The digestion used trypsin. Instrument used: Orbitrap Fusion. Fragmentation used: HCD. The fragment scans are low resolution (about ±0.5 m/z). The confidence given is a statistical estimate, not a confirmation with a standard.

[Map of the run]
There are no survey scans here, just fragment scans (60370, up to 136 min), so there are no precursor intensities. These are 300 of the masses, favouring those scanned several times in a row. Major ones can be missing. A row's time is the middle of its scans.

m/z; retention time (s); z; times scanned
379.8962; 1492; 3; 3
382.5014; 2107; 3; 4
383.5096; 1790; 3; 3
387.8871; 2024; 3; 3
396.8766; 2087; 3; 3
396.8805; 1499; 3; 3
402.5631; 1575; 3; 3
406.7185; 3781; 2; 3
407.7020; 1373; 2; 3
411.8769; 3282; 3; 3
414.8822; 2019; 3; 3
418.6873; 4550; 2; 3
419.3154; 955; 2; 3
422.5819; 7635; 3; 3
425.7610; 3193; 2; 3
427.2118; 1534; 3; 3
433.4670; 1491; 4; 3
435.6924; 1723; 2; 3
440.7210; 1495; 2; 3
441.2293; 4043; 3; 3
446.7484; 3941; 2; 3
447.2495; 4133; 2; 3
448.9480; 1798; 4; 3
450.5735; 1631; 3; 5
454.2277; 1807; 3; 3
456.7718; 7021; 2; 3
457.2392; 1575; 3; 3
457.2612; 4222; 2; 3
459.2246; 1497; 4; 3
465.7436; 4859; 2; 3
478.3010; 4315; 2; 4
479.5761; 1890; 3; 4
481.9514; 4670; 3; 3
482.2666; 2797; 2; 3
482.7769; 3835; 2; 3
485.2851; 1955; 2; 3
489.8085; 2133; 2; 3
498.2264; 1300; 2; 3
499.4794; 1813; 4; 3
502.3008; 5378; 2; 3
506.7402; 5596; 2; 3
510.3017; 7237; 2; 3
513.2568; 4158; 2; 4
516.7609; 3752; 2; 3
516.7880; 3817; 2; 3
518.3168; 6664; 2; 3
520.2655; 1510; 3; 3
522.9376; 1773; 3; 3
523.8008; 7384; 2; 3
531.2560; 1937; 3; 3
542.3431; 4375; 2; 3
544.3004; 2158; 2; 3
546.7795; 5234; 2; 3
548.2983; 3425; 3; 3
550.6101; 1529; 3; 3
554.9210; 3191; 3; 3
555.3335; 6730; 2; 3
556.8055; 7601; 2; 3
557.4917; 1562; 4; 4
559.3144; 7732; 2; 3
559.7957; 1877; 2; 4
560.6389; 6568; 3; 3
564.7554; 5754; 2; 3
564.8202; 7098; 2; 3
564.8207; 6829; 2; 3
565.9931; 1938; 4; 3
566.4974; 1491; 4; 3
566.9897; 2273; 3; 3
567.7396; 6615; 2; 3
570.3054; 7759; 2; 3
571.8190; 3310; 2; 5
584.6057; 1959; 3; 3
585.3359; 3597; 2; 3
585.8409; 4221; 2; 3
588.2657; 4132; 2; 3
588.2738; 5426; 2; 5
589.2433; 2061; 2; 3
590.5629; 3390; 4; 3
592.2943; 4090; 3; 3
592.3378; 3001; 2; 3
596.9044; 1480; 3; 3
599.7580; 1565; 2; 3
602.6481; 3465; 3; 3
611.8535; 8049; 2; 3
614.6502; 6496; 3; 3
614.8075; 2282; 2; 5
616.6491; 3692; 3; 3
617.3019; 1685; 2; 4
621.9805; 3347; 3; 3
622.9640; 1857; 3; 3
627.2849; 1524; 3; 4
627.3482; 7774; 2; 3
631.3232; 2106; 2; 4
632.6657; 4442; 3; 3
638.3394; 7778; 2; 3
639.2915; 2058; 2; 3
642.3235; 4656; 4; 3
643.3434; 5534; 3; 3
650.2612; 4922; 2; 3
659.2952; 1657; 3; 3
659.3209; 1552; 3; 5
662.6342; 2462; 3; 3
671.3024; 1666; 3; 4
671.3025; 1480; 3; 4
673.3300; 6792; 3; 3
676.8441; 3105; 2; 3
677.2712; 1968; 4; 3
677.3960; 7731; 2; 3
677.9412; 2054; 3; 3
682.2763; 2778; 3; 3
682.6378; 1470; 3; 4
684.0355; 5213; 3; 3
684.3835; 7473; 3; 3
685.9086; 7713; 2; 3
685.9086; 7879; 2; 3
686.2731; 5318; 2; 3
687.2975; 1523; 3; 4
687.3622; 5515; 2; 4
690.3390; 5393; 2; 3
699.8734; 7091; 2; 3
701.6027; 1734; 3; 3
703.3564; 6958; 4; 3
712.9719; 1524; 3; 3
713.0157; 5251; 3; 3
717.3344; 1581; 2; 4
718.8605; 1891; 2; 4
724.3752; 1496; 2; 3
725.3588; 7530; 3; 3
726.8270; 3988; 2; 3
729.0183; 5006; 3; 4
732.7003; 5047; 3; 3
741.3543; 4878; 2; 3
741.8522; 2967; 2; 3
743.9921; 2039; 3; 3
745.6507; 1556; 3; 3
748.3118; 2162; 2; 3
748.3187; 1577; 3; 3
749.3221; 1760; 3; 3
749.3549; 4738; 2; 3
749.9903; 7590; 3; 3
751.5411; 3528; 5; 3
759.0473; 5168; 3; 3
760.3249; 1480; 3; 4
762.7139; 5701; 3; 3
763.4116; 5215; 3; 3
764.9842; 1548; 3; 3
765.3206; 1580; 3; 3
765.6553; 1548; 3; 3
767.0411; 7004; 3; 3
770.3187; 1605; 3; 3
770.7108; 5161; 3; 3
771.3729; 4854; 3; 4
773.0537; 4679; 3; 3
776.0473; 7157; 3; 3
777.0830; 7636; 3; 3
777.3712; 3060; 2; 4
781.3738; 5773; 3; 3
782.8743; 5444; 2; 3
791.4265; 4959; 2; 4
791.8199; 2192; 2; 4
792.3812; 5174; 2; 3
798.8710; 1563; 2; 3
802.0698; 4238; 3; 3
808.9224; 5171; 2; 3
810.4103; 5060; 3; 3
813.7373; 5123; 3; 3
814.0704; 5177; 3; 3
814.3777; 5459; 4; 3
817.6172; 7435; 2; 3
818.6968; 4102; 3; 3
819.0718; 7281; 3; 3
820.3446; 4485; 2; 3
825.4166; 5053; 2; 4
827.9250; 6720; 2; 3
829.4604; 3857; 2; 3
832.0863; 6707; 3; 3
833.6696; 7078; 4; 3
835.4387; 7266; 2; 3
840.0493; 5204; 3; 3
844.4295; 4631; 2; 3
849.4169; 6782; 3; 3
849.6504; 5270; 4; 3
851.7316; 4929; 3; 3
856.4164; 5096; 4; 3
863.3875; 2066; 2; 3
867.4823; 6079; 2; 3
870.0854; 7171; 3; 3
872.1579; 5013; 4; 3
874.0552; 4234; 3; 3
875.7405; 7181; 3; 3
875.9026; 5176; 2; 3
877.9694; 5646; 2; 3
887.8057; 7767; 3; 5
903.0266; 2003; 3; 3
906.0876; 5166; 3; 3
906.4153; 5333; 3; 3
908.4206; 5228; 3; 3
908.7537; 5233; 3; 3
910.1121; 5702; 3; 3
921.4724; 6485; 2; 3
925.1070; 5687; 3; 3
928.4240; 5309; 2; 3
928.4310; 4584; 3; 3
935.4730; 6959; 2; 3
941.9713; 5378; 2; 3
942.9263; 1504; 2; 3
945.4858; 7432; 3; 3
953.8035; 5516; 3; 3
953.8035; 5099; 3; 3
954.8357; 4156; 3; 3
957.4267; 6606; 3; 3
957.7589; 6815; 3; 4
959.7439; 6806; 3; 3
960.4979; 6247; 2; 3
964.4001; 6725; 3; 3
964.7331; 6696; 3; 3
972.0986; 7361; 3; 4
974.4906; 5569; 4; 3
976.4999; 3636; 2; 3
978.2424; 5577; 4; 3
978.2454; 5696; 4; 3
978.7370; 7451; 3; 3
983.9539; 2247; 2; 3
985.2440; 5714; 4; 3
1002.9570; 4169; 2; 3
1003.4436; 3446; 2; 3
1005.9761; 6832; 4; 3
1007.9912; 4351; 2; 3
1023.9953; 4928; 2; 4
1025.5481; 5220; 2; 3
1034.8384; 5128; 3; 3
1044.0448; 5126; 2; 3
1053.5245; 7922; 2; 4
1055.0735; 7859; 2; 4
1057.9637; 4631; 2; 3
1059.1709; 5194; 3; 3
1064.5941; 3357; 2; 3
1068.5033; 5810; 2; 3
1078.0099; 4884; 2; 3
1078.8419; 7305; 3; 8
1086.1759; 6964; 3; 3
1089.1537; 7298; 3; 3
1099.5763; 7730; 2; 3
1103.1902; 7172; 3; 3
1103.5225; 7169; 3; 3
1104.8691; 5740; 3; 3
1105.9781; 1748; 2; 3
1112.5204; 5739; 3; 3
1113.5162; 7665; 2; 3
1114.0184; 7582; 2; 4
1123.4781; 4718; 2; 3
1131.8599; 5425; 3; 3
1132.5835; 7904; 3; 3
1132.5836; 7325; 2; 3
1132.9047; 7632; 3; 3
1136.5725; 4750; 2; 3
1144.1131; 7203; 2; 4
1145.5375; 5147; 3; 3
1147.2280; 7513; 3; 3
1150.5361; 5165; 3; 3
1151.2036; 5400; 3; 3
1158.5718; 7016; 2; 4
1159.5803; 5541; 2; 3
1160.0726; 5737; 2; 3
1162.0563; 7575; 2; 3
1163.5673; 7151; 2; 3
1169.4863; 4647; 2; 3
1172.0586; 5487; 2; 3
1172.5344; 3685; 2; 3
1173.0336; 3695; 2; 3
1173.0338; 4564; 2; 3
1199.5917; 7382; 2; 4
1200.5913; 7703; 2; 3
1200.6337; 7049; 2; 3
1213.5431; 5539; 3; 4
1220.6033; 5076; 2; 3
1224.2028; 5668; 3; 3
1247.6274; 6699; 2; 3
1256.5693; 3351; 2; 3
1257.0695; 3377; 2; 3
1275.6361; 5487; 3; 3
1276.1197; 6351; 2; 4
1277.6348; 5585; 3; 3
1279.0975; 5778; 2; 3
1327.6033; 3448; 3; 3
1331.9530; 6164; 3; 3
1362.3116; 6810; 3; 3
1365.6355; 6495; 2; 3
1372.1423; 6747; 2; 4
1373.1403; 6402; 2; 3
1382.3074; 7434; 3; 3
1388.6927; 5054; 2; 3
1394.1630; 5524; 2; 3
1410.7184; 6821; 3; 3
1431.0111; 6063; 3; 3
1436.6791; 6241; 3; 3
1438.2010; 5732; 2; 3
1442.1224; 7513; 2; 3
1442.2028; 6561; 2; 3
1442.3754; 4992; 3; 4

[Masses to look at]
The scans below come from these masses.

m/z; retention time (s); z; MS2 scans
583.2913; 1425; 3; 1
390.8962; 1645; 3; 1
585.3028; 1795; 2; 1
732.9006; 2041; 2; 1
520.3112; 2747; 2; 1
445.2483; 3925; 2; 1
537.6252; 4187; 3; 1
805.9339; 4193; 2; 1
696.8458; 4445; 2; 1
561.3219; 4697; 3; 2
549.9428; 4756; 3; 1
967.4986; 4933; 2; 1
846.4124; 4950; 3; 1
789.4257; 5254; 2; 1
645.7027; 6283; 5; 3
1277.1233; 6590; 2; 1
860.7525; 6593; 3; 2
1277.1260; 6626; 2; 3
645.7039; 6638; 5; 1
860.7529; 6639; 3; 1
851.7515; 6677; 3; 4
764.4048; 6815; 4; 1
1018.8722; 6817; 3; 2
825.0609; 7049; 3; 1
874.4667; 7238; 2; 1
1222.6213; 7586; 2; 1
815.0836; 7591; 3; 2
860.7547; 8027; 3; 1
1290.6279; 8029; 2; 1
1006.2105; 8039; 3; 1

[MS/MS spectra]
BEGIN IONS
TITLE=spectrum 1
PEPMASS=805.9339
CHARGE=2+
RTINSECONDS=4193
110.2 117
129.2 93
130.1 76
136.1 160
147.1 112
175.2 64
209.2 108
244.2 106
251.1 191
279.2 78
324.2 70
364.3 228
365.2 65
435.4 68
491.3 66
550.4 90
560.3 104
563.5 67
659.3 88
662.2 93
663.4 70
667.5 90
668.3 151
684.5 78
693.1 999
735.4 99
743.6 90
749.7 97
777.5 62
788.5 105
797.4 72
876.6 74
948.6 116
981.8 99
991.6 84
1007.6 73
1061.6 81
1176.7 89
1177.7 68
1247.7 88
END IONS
What each peak is: imm(H) at 110.2; y1-H2O+ at 129.2; y1+ at 147.1; b2-H2O+ at 209.2; b3+ at 364.3; b3+ M+1 at 365.2; b4+ at 435.4; b5+ at 550.4; b6+ at 663.4; y12++ at 693.1; y6+ at 735.4; y13++ at 749.7; b7+ at 777.5; b8+ at 876.6; y8+ at 948.6; b9+ at 1007.6; y9+ at 1061.6; y10+ at 1176.7; y10+ M+1 at 1177.7; y11+ at 1247.7
Best candidate: LIHADINVMENTIK
Reliability: confident, 99%
Close rivals: n/a

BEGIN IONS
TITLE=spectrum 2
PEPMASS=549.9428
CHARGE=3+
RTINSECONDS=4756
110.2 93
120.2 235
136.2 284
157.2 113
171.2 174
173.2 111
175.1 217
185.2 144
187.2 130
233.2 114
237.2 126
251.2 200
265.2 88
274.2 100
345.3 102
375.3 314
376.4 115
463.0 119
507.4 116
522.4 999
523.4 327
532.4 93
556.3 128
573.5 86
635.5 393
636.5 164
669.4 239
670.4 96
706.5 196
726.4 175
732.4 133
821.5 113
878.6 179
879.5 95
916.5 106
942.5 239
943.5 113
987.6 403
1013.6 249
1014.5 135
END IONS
What each peak is: imm(H) at 110.2; imm(F) at 120.2; y1-H2O+ at 157.2; y1+ at 175.1; b2+ at 237.2; y3+ at 375.3; y3+ M+1 at 376.4; b9-H2O++ at 463.0; b10++ at 507.4; y4+ at 522.4; y4+ M+1 at 523.4; b5+ at 556.3; y5+ at 635.5; y5+ M+1 at 636.5; b6+ at 669.4; b6+ M+1 at 670.4; y6+ at 706.5; y7+ at 821.5; y8+ at 878.6; y8+ M+1 at 879.5; b9+ at 942.5; b9+ M+1 at 943.5; b10+ at 1013.6; b10+ M+1 at 1014.5
Best candidate: VHSECLTGDALFSLR
Reliability: probable, 90%
Close rivals: n/a

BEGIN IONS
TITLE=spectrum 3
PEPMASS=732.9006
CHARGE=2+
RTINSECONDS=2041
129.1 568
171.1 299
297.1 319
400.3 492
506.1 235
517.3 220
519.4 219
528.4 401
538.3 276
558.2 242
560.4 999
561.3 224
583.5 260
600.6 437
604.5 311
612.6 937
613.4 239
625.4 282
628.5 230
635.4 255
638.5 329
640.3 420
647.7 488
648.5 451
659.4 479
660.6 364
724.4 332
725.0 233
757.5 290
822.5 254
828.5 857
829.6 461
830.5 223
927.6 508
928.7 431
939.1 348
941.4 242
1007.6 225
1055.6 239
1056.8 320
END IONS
What each peak is: b2+ at 171.1; y3+ at 400.3; y9-H2O++ at 519.4; y4+ at 528.4; b6+ at 538.3; y11++ at 612.6; precursor-H2O++ at 724.4; y6+ at 757.5; y7+ at 828.5; y7+ M+1 at 829.6; y8+ at 927.6; y9+ at 1055.6
Best candidate: VAAPAQVAQTQPQR
Reliability: confident, 99%
Close rivals: n/a

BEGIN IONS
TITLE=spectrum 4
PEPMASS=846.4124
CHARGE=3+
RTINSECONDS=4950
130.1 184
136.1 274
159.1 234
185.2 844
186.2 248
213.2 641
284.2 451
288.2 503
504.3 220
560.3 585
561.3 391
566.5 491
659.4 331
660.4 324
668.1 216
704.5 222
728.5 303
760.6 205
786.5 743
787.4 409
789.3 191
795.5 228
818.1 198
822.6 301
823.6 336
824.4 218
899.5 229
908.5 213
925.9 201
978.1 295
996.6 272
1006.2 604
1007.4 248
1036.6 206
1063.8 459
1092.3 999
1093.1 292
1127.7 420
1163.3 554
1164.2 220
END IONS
What each peak is: a2+ at 185.2; b2+ at 213.2; b3+ at 284.2; y2+ at 288.2; y4+ at 504.3; b12++ at 566.5; y20+++ at 728.5; y13++ at 760.6; y7+ at 786.5; y7+ M+1 at 787.4; y14++ at 818.1; y8+ at 899.5; y16++ at 925.9; y18++ at 1006.2; y9+ at 1036.6; y19++ at 1063.8; y20++ at 1092.3; y21++ at 1127.7; y22++ at 1163.3
Best candidate: VIAAGN[+0.9840]GCTDDLQLEHLPANTDIR
Reliability: likely, 80%
Close rivals: VIAAGNGCTDDLQ[+0.9840]LEHLPANTDIR - unlikely, 5%
The site of the modification is ambiguous.

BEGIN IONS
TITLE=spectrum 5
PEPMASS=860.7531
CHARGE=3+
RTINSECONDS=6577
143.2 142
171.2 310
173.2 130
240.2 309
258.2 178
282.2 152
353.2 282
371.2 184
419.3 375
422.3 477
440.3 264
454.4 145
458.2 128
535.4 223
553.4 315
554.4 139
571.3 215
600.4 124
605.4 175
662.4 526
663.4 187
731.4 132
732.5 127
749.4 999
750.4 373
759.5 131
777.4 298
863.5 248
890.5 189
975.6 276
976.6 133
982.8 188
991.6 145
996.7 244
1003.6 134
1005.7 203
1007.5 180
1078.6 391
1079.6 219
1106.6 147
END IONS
What each peak is: nothing assigned
Best candidate: no reliable match

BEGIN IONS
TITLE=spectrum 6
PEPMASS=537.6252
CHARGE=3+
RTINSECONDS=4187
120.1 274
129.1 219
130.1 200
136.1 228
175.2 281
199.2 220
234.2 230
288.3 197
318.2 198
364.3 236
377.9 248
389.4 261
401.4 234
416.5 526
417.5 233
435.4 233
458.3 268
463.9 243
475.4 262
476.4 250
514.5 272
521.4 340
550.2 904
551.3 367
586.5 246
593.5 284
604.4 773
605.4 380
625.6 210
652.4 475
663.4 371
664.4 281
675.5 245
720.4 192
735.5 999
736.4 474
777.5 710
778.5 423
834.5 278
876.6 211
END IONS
The same neutral mass as scan 1, in a different charge state and at about the same time. Shared peaks include scan 1's b3+, b4+, b6+, b7+, b8+ and y6+.
What each peak is: y1-H2O+ at 129.1; a2+ at 199.2; b3+ at 364.3; b7++ at 389.4; b4+ at 435.4; y4-NH3+ at 458.3; y4+ at 475.4; y5+ at 604.4; y5+ M+1 at 605.4; b6+ at 663.4; y6+ at 735.5; y6+ M+1 at 736.4; b7+ at 777.5; b7+ M+1 at 778.5; y7+ at 834.5; b8+ at 876.6
Best candidate: LIHADINVMENTIK
Reliability: confident, 99%
Close rivals: n/a

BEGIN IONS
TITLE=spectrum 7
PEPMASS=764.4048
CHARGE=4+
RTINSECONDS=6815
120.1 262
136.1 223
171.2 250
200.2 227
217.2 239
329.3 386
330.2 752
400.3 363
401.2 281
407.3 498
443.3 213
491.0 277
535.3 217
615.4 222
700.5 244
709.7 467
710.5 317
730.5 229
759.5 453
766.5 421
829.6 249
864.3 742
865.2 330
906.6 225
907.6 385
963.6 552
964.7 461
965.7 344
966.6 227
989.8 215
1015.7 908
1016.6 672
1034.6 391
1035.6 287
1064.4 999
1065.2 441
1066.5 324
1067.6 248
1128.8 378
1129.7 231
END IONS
What each peak is: b2+ at 217.2; b3+ at 330.2; y4+ at 407.3; b4+ at 443.3; y5+ at 535.3; b7+ at 700.5; y21+++ or y14++ at 709.7; y17++ at 864.3; y8+ at 906.6; y18++ at 907.6; y9+ at 963.6; y20++ at 1015.7; y10+ at 1034.6; y10+ M+1 at 1035.6; y21++ at 1064.4; y22++ at 1128.8
Best candidate: TDLISVAVEPTDSPVIAQALAGEEIKPGPH
Reliability: confident, 99%
Close rivals: n/a

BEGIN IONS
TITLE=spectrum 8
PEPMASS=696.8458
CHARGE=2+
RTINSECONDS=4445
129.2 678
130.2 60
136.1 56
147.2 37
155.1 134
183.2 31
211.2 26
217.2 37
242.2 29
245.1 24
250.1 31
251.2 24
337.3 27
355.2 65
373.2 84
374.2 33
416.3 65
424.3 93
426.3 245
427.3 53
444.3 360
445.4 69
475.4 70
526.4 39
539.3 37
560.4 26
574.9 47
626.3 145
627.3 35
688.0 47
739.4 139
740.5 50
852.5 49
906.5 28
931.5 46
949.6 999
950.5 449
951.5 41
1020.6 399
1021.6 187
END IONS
What each peak is: y1-H2O+ at 129.2; y1+ at 147.2; a2+ at 217.2; b2+ at 245.1; y2+ at 250.1; y3+ at 337.3; b3-H2O+ at 355.2; b3+ at 373.2; a4+ at 416.3; y4+ at 424.3; b4-H2O+ at 426.3; b4+ at 444.3; b4+ M+1 at 445.4; y9++ at 475.4; y5+ at 539.3; y11++ at 574.9; y6+ at 626.3; y6+ M+1 at 627.3; precursor-H2O++ at 688.0; y7+ at 739.4; y7+ M+1 at 740.5; y8+ at 852.5; y9-H2O+ at 931.5; y9+ at 949.6; y9+ M+1 at 950.5; y10+ at 1020.6; y10+ M+1 at 1021.6
Best candidate: [+27.9949]-CLKAPILSDSSCK
Reliability: unlikely, 35%
Close rivals: n/a

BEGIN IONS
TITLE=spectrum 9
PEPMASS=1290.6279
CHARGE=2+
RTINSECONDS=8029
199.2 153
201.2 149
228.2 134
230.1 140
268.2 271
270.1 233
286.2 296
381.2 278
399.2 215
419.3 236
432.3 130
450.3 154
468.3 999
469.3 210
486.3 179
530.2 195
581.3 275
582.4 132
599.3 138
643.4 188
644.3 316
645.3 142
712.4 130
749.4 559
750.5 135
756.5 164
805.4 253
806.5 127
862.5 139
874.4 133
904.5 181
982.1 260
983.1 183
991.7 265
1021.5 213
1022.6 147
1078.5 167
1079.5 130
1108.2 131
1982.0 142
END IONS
What each peak is: b2+ at 199.2; y2-H2O+ at 230.1; b3-H2O+ at 268.2; b3+ at 286.2; b4-H2O+ at 381.2; b4+ at 399.2; y4+ at 419.3; b5-H2O+ at 468.3; b5-H2O+ M+1 at 469.3; b5+ at 486.3; b6-H2O+ at 581.3; b6-H2O+ M+1 at 582.4; b6+ at 599.3; y6-H2O+ at 644.3; y7+ at 749.4; y7+ M+1 at 750.5; y8+ at 862.5; y20++ at 991.7; y10+ at 1078.5; y10+ M+1 at 1079.5; y20+ at 1982.0
Best candidate: [+27.9949]-VASISLPTSCASAGTQCLISGWGNTK
Reliability: possible, 40%
Close rivals: n/a

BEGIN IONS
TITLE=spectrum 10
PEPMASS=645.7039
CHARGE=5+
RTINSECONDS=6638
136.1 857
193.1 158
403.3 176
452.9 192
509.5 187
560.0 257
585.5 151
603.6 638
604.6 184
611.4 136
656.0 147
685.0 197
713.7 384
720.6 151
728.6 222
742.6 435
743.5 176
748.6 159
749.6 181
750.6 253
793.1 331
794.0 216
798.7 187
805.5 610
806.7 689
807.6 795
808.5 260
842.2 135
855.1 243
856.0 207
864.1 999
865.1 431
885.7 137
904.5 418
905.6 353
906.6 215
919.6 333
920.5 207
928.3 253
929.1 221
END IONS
What each peak is: nothing assigned
Best candidate: no reliable match

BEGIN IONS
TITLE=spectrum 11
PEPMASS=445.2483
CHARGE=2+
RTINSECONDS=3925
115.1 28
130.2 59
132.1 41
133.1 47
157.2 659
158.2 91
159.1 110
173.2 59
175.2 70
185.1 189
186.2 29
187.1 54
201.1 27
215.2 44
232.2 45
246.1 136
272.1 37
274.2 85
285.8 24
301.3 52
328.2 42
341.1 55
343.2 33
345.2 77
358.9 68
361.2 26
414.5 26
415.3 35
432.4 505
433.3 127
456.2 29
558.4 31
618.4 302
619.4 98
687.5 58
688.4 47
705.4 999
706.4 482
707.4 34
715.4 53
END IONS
What each peak is: a2+ at 157.2; imm(W) at 159.1; y1+ at 175.2; b2+ at 185.1; y2-NH3+ at 215.2; y2+ at 232.2; b3+ at 272.1; y3-NH3+ at 328.2; y3+ at 345.2; y4-NH3+ at 415.3; y4+ at 432.4; y4+ M+1 at 433.3; y5+ at 618.4; y5+ M+1 at 619.4; y6+ at 705.4; y6+ M+1 at 706.4; b7+ at 715.4
Best candidate: ALSWSLGR
Reliability: confident, 99%
Close rivals: n/a

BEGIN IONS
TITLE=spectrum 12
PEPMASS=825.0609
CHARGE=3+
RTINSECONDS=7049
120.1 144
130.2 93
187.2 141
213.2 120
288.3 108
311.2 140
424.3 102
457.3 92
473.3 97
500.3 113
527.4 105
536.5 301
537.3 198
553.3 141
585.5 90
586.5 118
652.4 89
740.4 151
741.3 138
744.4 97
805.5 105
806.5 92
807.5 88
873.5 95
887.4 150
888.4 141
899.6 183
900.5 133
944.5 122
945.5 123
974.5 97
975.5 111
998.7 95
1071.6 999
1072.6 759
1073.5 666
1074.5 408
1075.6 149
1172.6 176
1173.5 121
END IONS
What each peak is: imm(F) at 120.1; y2+ at 288.3; y9++ at 536.5; b11++ at 652.4; b6+ at 740.4; y6+ at 744.4; y7+ at 873.5; b7+ at 887.4; b8+ at 944.5; y8+ at 974.5; y9+ at 1071.6; y9+ M+1 at 1072.6; b10+ at 1172.6; b10+ M+1 at 1173.5
Best candidate: HNMEDLFGEVMVPTEEVVEIR
Reliability: confident, 99%
Close rivals: n/a

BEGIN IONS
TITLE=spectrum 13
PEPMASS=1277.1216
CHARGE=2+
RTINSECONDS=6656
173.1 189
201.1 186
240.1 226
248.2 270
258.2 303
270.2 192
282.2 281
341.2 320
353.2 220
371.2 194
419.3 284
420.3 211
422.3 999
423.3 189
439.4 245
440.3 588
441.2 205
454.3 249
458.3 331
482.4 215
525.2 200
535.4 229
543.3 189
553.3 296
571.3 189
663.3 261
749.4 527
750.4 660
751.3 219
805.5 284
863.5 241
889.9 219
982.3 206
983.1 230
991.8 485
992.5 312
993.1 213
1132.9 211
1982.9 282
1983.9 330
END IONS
What each peak is: b3-H2O+ at 240.1; y2+ at 248.2; b3+ at 258.2; b4-H2O+ at 353.2; b4+ at 371.2; y4+ at 420.3; b5-H2O+ at 440.3; b5-H2O+ M+1 at 441.2; b5+ at 458.3; a6+ at 543.3; b6-H2O+ at 553.3; b6+ at 571.3; y6+ at 663.3; y7+ at 750.4; y7+ M+1 at 751.3; y8+ at 863.5; y20-H2O++ at 983.1; y20++ at 991.8; y20+ at 1982.9; y20+ M+1 at 1983.9
Best candidate: VASISLPTSCASAGTQCLISGWGN[+0.9840]TK
Reliability: probable, 85%
Close rivals: n/a

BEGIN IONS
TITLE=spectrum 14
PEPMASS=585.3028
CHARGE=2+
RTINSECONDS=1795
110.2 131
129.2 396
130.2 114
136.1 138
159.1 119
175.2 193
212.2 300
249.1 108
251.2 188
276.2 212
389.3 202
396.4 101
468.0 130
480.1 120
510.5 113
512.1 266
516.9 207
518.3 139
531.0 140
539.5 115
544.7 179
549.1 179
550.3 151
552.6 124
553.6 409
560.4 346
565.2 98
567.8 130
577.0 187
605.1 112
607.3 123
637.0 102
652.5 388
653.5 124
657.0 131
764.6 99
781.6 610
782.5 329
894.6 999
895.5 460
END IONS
What each peak is: imm(Y) at 136.1; y1+ at 175.2; b2+ at 276.2; b3+ at 389.3; y8++ at 512.1; b4+ at 518.3; y5+ at 652.5; y5+ M+1 at 653.5; y6+ at 781.6; y6+ M+1 at 782.5; y7+ at 894.6; y7+ M+1 at 895.5
Best candidate: M[+15.9949]KLESNYLR
Reliability: confident, 99%
Close rivals: n/a

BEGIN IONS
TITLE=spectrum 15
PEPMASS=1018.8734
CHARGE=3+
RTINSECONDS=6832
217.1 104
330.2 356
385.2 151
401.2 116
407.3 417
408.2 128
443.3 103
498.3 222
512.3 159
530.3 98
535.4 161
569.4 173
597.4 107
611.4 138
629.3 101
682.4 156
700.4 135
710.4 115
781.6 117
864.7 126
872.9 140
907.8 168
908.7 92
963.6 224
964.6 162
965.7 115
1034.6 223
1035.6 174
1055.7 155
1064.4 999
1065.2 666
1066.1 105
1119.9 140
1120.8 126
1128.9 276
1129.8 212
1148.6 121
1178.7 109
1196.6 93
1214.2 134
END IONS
Same neutral mass as scan 7, in a different charge state and at about the same time. Recurring here: that scan's b7+, y4+, y5+, y9+, y10+, y18++, y21++ and y22++.
What each peak is: b2+ at 217.1; b3+ at 330.2; y4+ at 407.3; y4+ M+1 at 408.2; b4+ at 443.3; b5-H2O+ at 512.3; b5+ at 530.3; y5+ at 535.4; b6-H2O+ at 611.4; b6+ at 629.3; b7-H2O+ at 682.4; b7+ at 700.4; b8-H2O+ at 781.6; y18++ at 907.8; y9+ at 963.6; y9+ M+1 at 964.6; y10+ at 1034.6; y10+ M+1 at 1035.6; y21++ at 1064.4; y22++ at 1128.9
Best candidate: TDLISVAVEPTDSPVIAQALAGEEIKPGPH
Reliability: probable, 90%
Close rivals: n/a

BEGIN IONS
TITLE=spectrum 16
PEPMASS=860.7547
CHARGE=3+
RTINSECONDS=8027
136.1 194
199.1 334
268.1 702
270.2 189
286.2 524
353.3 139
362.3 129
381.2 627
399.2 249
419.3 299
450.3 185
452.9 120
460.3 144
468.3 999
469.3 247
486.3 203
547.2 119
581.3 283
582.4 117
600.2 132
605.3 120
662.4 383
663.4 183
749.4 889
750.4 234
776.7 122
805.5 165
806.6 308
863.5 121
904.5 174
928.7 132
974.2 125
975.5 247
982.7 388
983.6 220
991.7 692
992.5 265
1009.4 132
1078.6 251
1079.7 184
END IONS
What each peak is: b2+ at 199.1; b3-H2O+ at 268.1; b3+ at 286.2; y3+ at 362.3; b4-H2O+ at 381.2; b4+ at 399.2; y4+ at 419.3; b5-H2O+ at 468.3; b5-H2O+ M+1 at 469.3; b5+ at 486.3; b6-H2O+ at 581.3; b6-H2O+ M+1 at 582.4; y5+ at 605.3; y6+ at 662.4; y6+ M+1 at 663.4; y7+ at 749.4; y7+ M+1 at 750.4; y9+ at 975.5; y20-H2O++ at 982.7; y20++ at 991.7; y10+ at 1078.6; y10+ M+1 at 1079.7
Best candidate: [+27.9949]-VASISLPTSCASAGTQCLISGWGNTK
Reliability: possible, 40%
Close rivals: n/a

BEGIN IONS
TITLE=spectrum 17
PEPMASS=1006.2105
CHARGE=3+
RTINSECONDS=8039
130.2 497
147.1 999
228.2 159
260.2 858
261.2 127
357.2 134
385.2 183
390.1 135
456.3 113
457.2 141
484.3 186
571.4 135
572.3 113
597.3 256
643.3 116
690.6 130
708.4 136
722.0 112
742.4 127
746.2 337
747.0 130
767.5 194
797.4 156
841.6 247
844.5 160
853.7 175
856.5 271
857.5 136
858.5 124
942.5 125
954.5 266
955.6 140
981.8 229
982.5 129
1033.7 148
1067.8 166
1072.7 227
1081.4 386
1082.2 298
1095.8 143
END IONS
What each peak is: y1-NH3+ at 130.2; y1+ at 147.1; b2+ at 228.2; y2+ at 260.2; b3+ at 357.2; b4+ at 456.3; b5+ at 571.4; y7-NH3+ at 742.4; b13++ at 746.2; y8+ at 856.5; y8+ M+1 at 857.5; b9+ at 1033.7; b19++ at 1081.4
Best candidate: LNEVDLVLHSLEQITVTKQPN[+0.9840]GDVIIQ
Reliability: probable, 85%
Close rivals: n/a

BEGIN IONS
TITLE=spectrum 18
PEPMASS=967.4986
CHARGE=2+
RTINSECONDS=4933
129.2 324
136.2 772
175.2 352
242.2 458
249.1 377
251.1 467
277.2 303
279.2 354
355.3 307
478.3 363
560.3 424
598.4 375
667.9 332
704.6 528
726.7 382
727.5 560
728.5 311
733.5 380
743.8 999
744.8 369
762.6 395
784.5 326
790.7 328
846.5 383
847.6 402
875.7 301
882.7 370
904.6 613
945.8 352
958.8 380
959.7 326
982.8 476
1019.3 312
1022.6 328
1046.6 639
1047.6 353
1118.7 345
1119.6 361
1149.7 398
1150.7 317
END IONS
What each peak is: y1+ at 175.2; b3+ at 242.2; b4+ at 355.3; y5+ at 598.4; y6+ at 784.5; y13++ at 790.7; y15++ at 882.7; precursor-H2O++ at 958.8; y8+ at 1022.6
Best candidate: GLALLDDTLTHWHTNAR
Reliability: confident, 99%
Close rivals: n/a

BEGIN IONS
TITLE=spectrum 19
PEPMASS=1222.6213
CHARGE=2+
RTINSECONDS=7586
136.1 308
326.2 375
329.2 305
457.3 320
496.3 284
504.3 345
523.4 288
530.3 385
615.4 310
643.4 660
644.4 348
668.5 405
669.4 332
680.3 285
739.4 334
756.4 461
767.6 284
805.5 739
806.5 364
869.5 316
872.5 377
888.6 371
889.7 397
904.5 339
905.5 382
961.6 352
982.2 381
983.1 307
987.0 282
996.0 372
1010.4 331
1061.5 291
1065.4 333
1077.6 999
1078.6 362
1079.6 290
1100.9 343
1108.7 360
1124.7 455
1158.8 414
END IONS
What each peak is: nothing assigned
Best candidate: not identified

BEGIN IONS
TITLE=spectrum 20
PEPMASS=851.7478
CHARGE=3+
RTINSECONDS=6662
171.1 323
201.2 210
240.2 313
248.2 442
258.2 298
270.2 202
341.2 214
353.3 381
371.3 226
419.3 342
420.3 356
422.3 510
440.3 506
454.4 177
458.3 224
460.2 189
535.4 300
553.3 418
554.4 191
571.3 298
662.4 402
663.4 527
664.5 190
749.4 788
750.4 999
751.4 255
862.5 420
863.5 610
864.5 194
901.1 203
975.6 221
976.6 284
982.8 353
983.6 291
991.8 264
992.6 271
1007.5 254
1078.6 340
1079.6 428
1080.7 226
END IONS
Same neutral mass as scan 13, at another charge and at about the same time. The peaks in common include that scan's b5+, b6+, y2+, y4+, y6+, y7+, y8+ and y20++.
What each peak is: b2+ at 171.1; b3-H2O+ at 240.2; y2+ at 248.2; b3+ at 258.2; b4-H2O+ at 353.3; b4+ at 371.3; y4+ at 420.3; b5-H2O+ at 440.3; b5+ at 458.3; b6+ at 571.3; y6+ at 663.4; y6+ M+1 at 664.5; y7+ at 750.4; y7+ M+1 at 751.4; y8+ at 863.5; y8+ M+1 at 864.5; y9+ at 976.6; y20++ at 991.8; y10+ at 1079.6; y10+ M+1 at 1080.7
Best candidate: VASISLPTSCASAGTQCLISGWGN[+0.9840]TK
Reliability: likely, 80%
Close rivals: n/a

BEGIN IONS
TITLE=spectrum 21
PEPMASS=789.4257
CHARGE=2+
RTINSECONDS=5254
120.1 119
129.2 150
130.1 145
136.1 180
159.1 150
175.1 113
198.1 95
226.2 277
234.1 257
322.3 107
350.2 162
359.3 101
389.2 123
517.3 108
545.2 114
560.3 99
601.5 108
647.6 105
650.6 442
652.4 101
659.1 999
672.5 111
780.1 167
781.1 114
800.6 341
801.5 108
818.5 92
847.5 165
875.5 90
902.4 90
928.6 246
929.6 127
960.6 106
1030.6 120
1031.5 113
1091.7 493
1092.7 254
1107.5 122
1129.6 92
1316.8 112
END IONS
What each peak is: imm(F) at 120.1; imm(Y) at 136.1; y1+ at 175.1; a2+ at 234.1; y3+ or b3+ at 359.3; y12++ at 659.1; y6+ at 672.5; y8+ at 800.6; y8+ M+1 at 801.5; b7-NH3+ at 818.5; y9+ at 928.6; y9+ M+1 at 929.6; y10+ at 1091.7; y10+ M+1 at 1092.7; y12+ at 1316.8
Best candidate: NFPQYQGASILLAR
Reliability: confident, 99%
Close rivals: n/a

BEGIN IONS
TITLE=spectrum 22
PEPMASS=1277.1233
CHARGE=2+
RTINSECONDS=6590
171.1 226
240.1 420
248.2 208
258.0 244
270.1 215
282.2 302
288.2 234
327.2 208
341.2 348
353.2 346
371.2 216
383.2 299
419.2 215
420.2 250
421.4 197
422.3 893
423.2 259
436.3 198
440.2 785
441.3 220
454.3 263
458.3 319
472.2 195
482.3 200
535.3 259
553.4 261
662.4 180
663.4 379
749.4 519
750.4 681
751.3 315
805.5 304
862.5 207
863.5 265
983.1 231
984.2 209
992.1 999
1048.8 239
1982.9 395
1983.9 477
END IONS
Same precursor as scan 13. Recurring here: scan 13's b5+, y2+, y4+, y6+, y7+, y8+, y20+ and y20++.
What each peak is: b2+ at 171.1; b3-H2O+ at 240.1; y2+ at 248.2; b3+ at 258.0; b4-H2O+ at 353.2; b4+ at 371.2; y4+ at 420.2; b5-H2O+ at 440.2; b5-H2O+ M+1 at 441.3; b5+ at 458.3; b6-H2O+ at 553.4; y6+ at 663.4; y7+ at 750.4; y7+ M+1 at 751.3; y8+ at 863.5; y20-H2O++ at 983.1; y20++ at 992.1; y21++ at 1048.8; y20+ at 1982.9; y20+ M+1 at 1983.9
Best candidate: VASISLPTSCASAGTQCLISGWGN[+0.9840]TK
Reliability: likely, 80%
Close rivals: n/a

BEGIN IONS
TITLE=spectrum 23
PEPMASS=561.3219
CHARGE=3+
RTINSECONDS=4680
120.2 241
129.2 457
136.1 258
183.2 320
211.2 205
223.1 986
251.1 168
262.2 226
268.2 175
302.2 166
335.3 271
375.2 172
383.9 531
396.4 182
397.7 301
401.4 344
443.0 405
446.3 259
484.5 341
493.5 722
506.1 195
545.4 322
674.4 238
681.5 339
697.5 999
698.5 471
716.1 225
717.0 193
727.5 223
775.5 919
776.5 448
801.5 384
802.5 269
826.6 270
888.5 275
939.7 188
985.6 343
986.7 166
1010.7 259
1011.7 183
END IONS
What each peak is: y1-H2O+ at 129.2; y2+ at 262.2; b3+ at 302.2; y3+ at 375.2; b8++ at 397.7; y4+ at 446.3; y9++ at 493.5; y5+ at 545.4; y6+ at 674.4; b7+ at 697.5; b7+ M+1 at 698.5; y7+ at 775.5; y7+ M+1 at 776.5; y8+ at 888.5; y9+ at 985.6; y9+ M+1 at 986.7
Best candidate: MGLKPGIPLTEVAIDK
Reliability: confident, 99%
Close rivals: n/a

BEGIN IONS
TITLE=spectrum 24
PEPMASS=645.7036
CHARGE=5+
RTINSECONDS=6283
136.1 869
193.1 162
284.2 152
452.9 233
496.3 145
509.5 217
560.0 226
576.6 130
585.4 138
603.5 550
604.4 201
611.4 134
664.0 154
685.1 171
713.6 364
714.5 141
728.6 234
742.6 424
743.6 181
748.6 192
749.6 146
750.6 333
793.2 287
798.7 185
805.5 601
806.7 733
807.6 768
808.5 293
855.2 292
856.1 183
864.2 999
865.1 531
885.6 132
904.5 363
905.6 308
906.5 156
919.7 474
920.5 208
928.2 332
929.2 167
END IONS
What each peak is: nothing assigned
Best candidate: not identified

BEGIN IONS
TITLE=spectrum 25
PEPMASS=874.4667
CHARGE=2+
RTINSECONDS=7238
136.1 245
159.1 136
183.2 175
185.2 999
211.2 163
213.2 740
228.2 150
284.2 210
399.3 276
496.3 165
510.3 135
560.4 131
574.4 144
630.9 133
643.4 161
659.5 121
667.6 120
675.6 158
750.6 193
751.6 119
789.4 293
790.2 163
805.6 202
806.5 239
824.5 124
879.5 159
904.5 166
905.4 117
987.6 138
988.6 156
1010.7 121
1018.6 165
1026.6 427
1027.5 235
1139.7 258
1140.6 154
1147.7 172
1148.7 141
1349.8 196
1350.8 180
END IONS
What each peak is: a2+ at 185.2; b2+ at 213.2; b3+ at 284.2; b4+ at 399.3; b5+ at 496.3; y11++ at 675.6; y6+ at 750.6; y6+ M+1 at 751.6; y7+ at 879.5; y8+ at 1026.6; y8+ M+1 at 1027.5; y9+ at 1139.7; y9+ M+1 at 1140.6; y11+ at 1349.8; y11+ M+1 at 1350.8
Best candidate: LVADPLLFERFDEIA
Reliability: confident, 99%
Close rivals: n/a

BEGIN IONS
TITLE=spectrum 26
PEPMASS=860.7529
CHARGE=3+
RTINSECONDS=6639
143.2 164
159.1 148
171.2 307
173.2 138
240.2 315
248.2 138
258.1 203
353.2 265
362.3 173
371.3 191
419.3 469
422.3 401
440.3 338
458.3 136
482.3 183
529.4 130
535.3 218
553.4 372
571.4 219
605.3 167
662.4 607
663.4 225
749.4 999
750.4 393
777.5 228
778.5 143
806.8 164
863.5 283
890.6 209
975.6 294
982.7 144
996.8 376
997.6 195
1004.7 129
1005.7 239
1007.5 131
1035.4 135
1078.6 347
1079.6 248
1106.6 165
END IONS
What each peak is: a2+ at 143.2; imm(W) at 159.1; b2+ at 171.2; b3-H2O+ at 240.2; y2+ at 248.2; b3+ at 258.1; b4-H2O+ at 353.2; y3+ at 362.3; b4+ at 371.3; y4+ at 419.3; b5-H2O+ at 440.3; b5+ at 458.3; b6-H2O+ at 553.4; b6+ at 571.4; y5+ at 605.3; y6+ at 662.4; y6+ M+1 at 663.4; y7+ at 749.4; y7+ M+1 at 750.4; y9+ at 975.6; y20++ at 1005.7; y10+ at 1078.6; y10+ M+1 at 1079.6
Best candidate: VASISLPTS[+27.9949]CASAGTQCLISGWGNTK
Reliability: unlikely, 10%
Close rivals: VASISLPTSCAS[+27.9949]AGTQCLISGWGNTK - unlikely, 10%; VASISLPTSCASAGT[+27.9949]QCLISGWGNTK - unlikely, 5%; VASISLPT[+27.9949]SCASAGTQCLISGWGNTK - unlikely, 5%
The site of the modification is ambiguous.

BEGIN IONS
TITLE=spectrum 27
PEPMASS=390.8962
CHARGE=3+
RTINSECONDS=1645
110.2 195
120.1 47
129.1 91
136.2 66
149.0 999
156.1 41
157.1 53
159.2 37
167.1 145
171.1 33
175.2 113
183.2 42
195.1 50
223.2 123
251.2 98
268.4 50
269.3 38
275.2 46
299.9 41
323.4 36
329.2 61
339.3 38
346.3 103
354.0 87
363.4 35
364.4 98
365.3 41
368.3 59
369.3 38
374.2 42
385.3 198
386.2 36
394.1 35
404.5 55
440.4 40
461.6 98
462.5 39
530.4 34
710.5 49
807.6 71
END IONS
What each peak is: imm(H) at 110.2; y1-H2O+ at 157.1; y1+ at 175.2; a2+ at 223.2; b2+ at 251.2; b3-H2O+ at 346.3; b3+ at 364.4; y3-NH3+ at 368.3; y3+ at 385.3; y3+ M+1 at 386.2; y7++ at 404.5; y6+ at 710.5; y7+ at 807.6
Best candidate: HLIPTSHPIR
Reliability: likely, 75%
Close rivals: n/a

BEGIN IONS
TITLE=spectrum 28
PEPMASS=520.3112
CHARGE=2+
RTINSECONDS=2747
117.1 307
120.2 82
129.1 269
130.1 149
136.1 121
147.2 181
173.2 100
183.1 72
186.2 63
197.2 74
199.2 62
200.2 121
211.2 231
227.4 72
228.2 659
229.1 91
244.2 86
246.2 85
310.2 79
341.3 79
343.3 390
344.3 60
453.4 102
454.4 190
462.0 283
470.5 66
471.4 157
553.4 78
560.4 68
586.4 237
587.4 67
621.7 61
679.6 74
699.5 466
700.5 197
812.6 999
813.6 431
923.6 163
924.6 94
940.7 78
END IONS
What each peak is: y1-H2O+ at 129.1; y1+ at 147.2; a2+ at 200.2; b2-NH3+ at 211.2; b2+ at 228.2; y2+ at 246.2; b3+ at 341.3; y3+ at 343.3; y4-H2O+ at 453.4; b4+ at 454.4; y8-H2O++ at 462.0; y4+ at 471.4; y5+ at 586.4; y5+ M+1 at 587.4; y6+ at 699.5; y6+ M+1 at 700.5; y7+ at 812.6; y7+ M+1 at 813.6; y8-NH3+ at 923.6; y8-NH3+ M+1 at 924.6; y8+ at 940.7
Best candidate: VQIIDQPVK
Reliability: confident, 99%
Close rivals: n/a

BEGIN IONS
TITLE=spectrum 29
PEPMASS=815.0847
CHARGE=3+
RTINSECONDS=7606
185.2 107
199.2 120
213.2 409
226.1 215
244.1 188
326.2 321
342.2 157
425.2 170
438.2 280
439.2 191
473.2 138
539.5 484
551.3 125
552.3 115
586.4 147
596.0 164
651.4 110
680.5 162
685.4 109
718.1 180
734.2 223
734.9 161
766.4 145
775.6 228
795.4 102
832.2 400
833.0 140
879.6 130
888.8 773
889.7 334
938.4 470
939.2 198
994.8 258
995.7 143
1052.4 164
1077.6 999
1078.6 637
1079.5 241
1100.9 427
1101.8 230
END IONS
What each peak is: b2-H2O+ at 226.1; b2+ at 244.1; b4-H2O+ at 438.2; y10++ at 539.5; b5-H2O+ at 551.3; y11++ at 596.0; b6-NH3+ at 651.4; y6+ at 680.5; y13++ at 718.1; y20+++ at 734.2; y14++ at 775.6; y7+ at 795.4; y15++ at 832.2; y16-H2O++ at 879.6; y16++ at 888.8; y17++ at 938.4; y18++ at 994.8; y19++ at 1052.4; y10+ at 1077.6; y10+ M+1 at 1078.6; y20++ at 1100.9
Best candidate: ENPDLVLLDIMLPGKDGMTICR
Reliability: probable, 90%
Close rivals: n/a

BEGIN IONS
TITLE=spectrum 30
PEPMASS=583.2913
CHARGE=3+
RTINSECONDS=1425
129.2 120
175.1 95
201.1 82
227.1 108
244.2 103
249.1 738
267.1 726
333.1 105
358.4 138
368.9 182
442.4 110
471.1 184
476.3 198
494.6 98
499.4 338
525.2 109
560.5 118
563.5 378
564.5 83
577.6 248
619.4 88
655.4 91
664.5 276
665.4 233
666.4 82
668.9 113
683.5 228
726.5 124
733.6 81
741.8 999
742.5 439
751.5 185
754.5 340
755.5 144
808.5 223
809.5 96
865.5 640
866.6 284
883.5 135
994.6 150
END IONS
What each peak is: y1+ at 175.1; b2-NH3+ at 227.1; b2+ at 244.2; b9++ at 442.4; b10++ at 471.1; y4+ at 476.3; b5+ or b11++ at 499.4; y5+ at 563.5; y5+ M+1 at 564.5; precursor-H2O+++ at 577.6; a7+ at 655.4; y6+ at 664.5; b7+ at 683.5; a8+ at 726.5; y7+ at 751.5; b8+ at 754.5; b8+ M+1 at 755.5; y8+ at 808.5; y8+ M+1 at 809.5; y9+ at 865.5; y9+ M+1 at 866.6; b9+ at 883.5; y10+ at 994.6
Best candidate: SRPGTPSAEGGSTSSTLR
Reliability: confident, 99%
Close rivals: n/a

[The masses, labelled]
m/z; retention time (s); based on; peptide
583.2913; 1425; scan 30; SRPGTPSAEGGSTSSTLR
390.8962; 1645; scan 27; HLIPTSHPIR (uncertain)
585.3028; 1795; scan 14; M[+15.9949]KLESNYLR
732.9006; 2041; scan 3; VAAPAQVAQTQPQR
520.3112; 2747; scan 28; VQIIDQPVK
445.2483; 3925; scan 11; ALSWSLGR
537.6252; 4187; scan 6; LIHADINVMENTIK
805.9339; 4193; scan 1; LIHADINVMENTIK
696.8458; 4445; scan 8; [+27.9949]-CLKAPILSDSSCK (only a guess)
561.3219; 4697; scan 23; MGLKPGIPLTEVAIDK
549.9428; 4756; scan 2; VHSECLTGDALFSLR
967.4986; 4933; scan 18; GLALLDDTLTHWHTNAR
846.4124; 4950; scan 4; VIAAGN[+0.9840]GCTDDLQLEHLPANTDIR (site uncertain)
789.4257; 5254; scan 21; NFPQYQGASILLAR
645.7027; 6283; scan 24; unknown
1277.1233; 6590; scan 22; VASISLPTSCASAGTQCLISGWGN[+0.9840]TK (uncertain)
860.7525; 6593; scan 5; unknown
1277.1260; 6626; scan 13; VASISLPTSCASAGTQCLISGWGN[+0.9840]TK
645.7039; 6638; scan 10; unknown
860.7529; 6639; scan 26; VASISLPTS[+27.9949]CASAGTQCLISGWGNTK (only a guess)
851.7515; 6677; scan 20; VASISLPTSCASAGTQCLISGWGN[+0.9840]TK (uncertain)
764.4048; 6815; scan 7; TDLISVAVEPTDSPVIAQALAGEEIKPGPH
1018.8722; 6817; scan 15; TDLISVAVEPTDSPVIAQALAGEEIKPGPH
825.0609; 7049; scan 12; HNMEDLFGEVMVPTEEVVEIR
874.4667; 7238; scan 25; LVADPLLFERFDEIA
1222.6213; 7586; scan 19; unknown
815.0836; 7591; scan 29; ENPDLVLLDIMLPGKDGMTICR
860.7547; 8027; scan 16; [+27.9949]-VASISLPTSCASAGTQCLISGWGNTK (only a guess)
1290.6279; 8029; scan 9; [+27.9949]-VASISLPTSCASAGTQCLISGWGNTK (only a guess)
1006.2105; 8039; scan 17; LNEVDLVLHSLEQITVTKQPN[+0.9840]GDVIIQ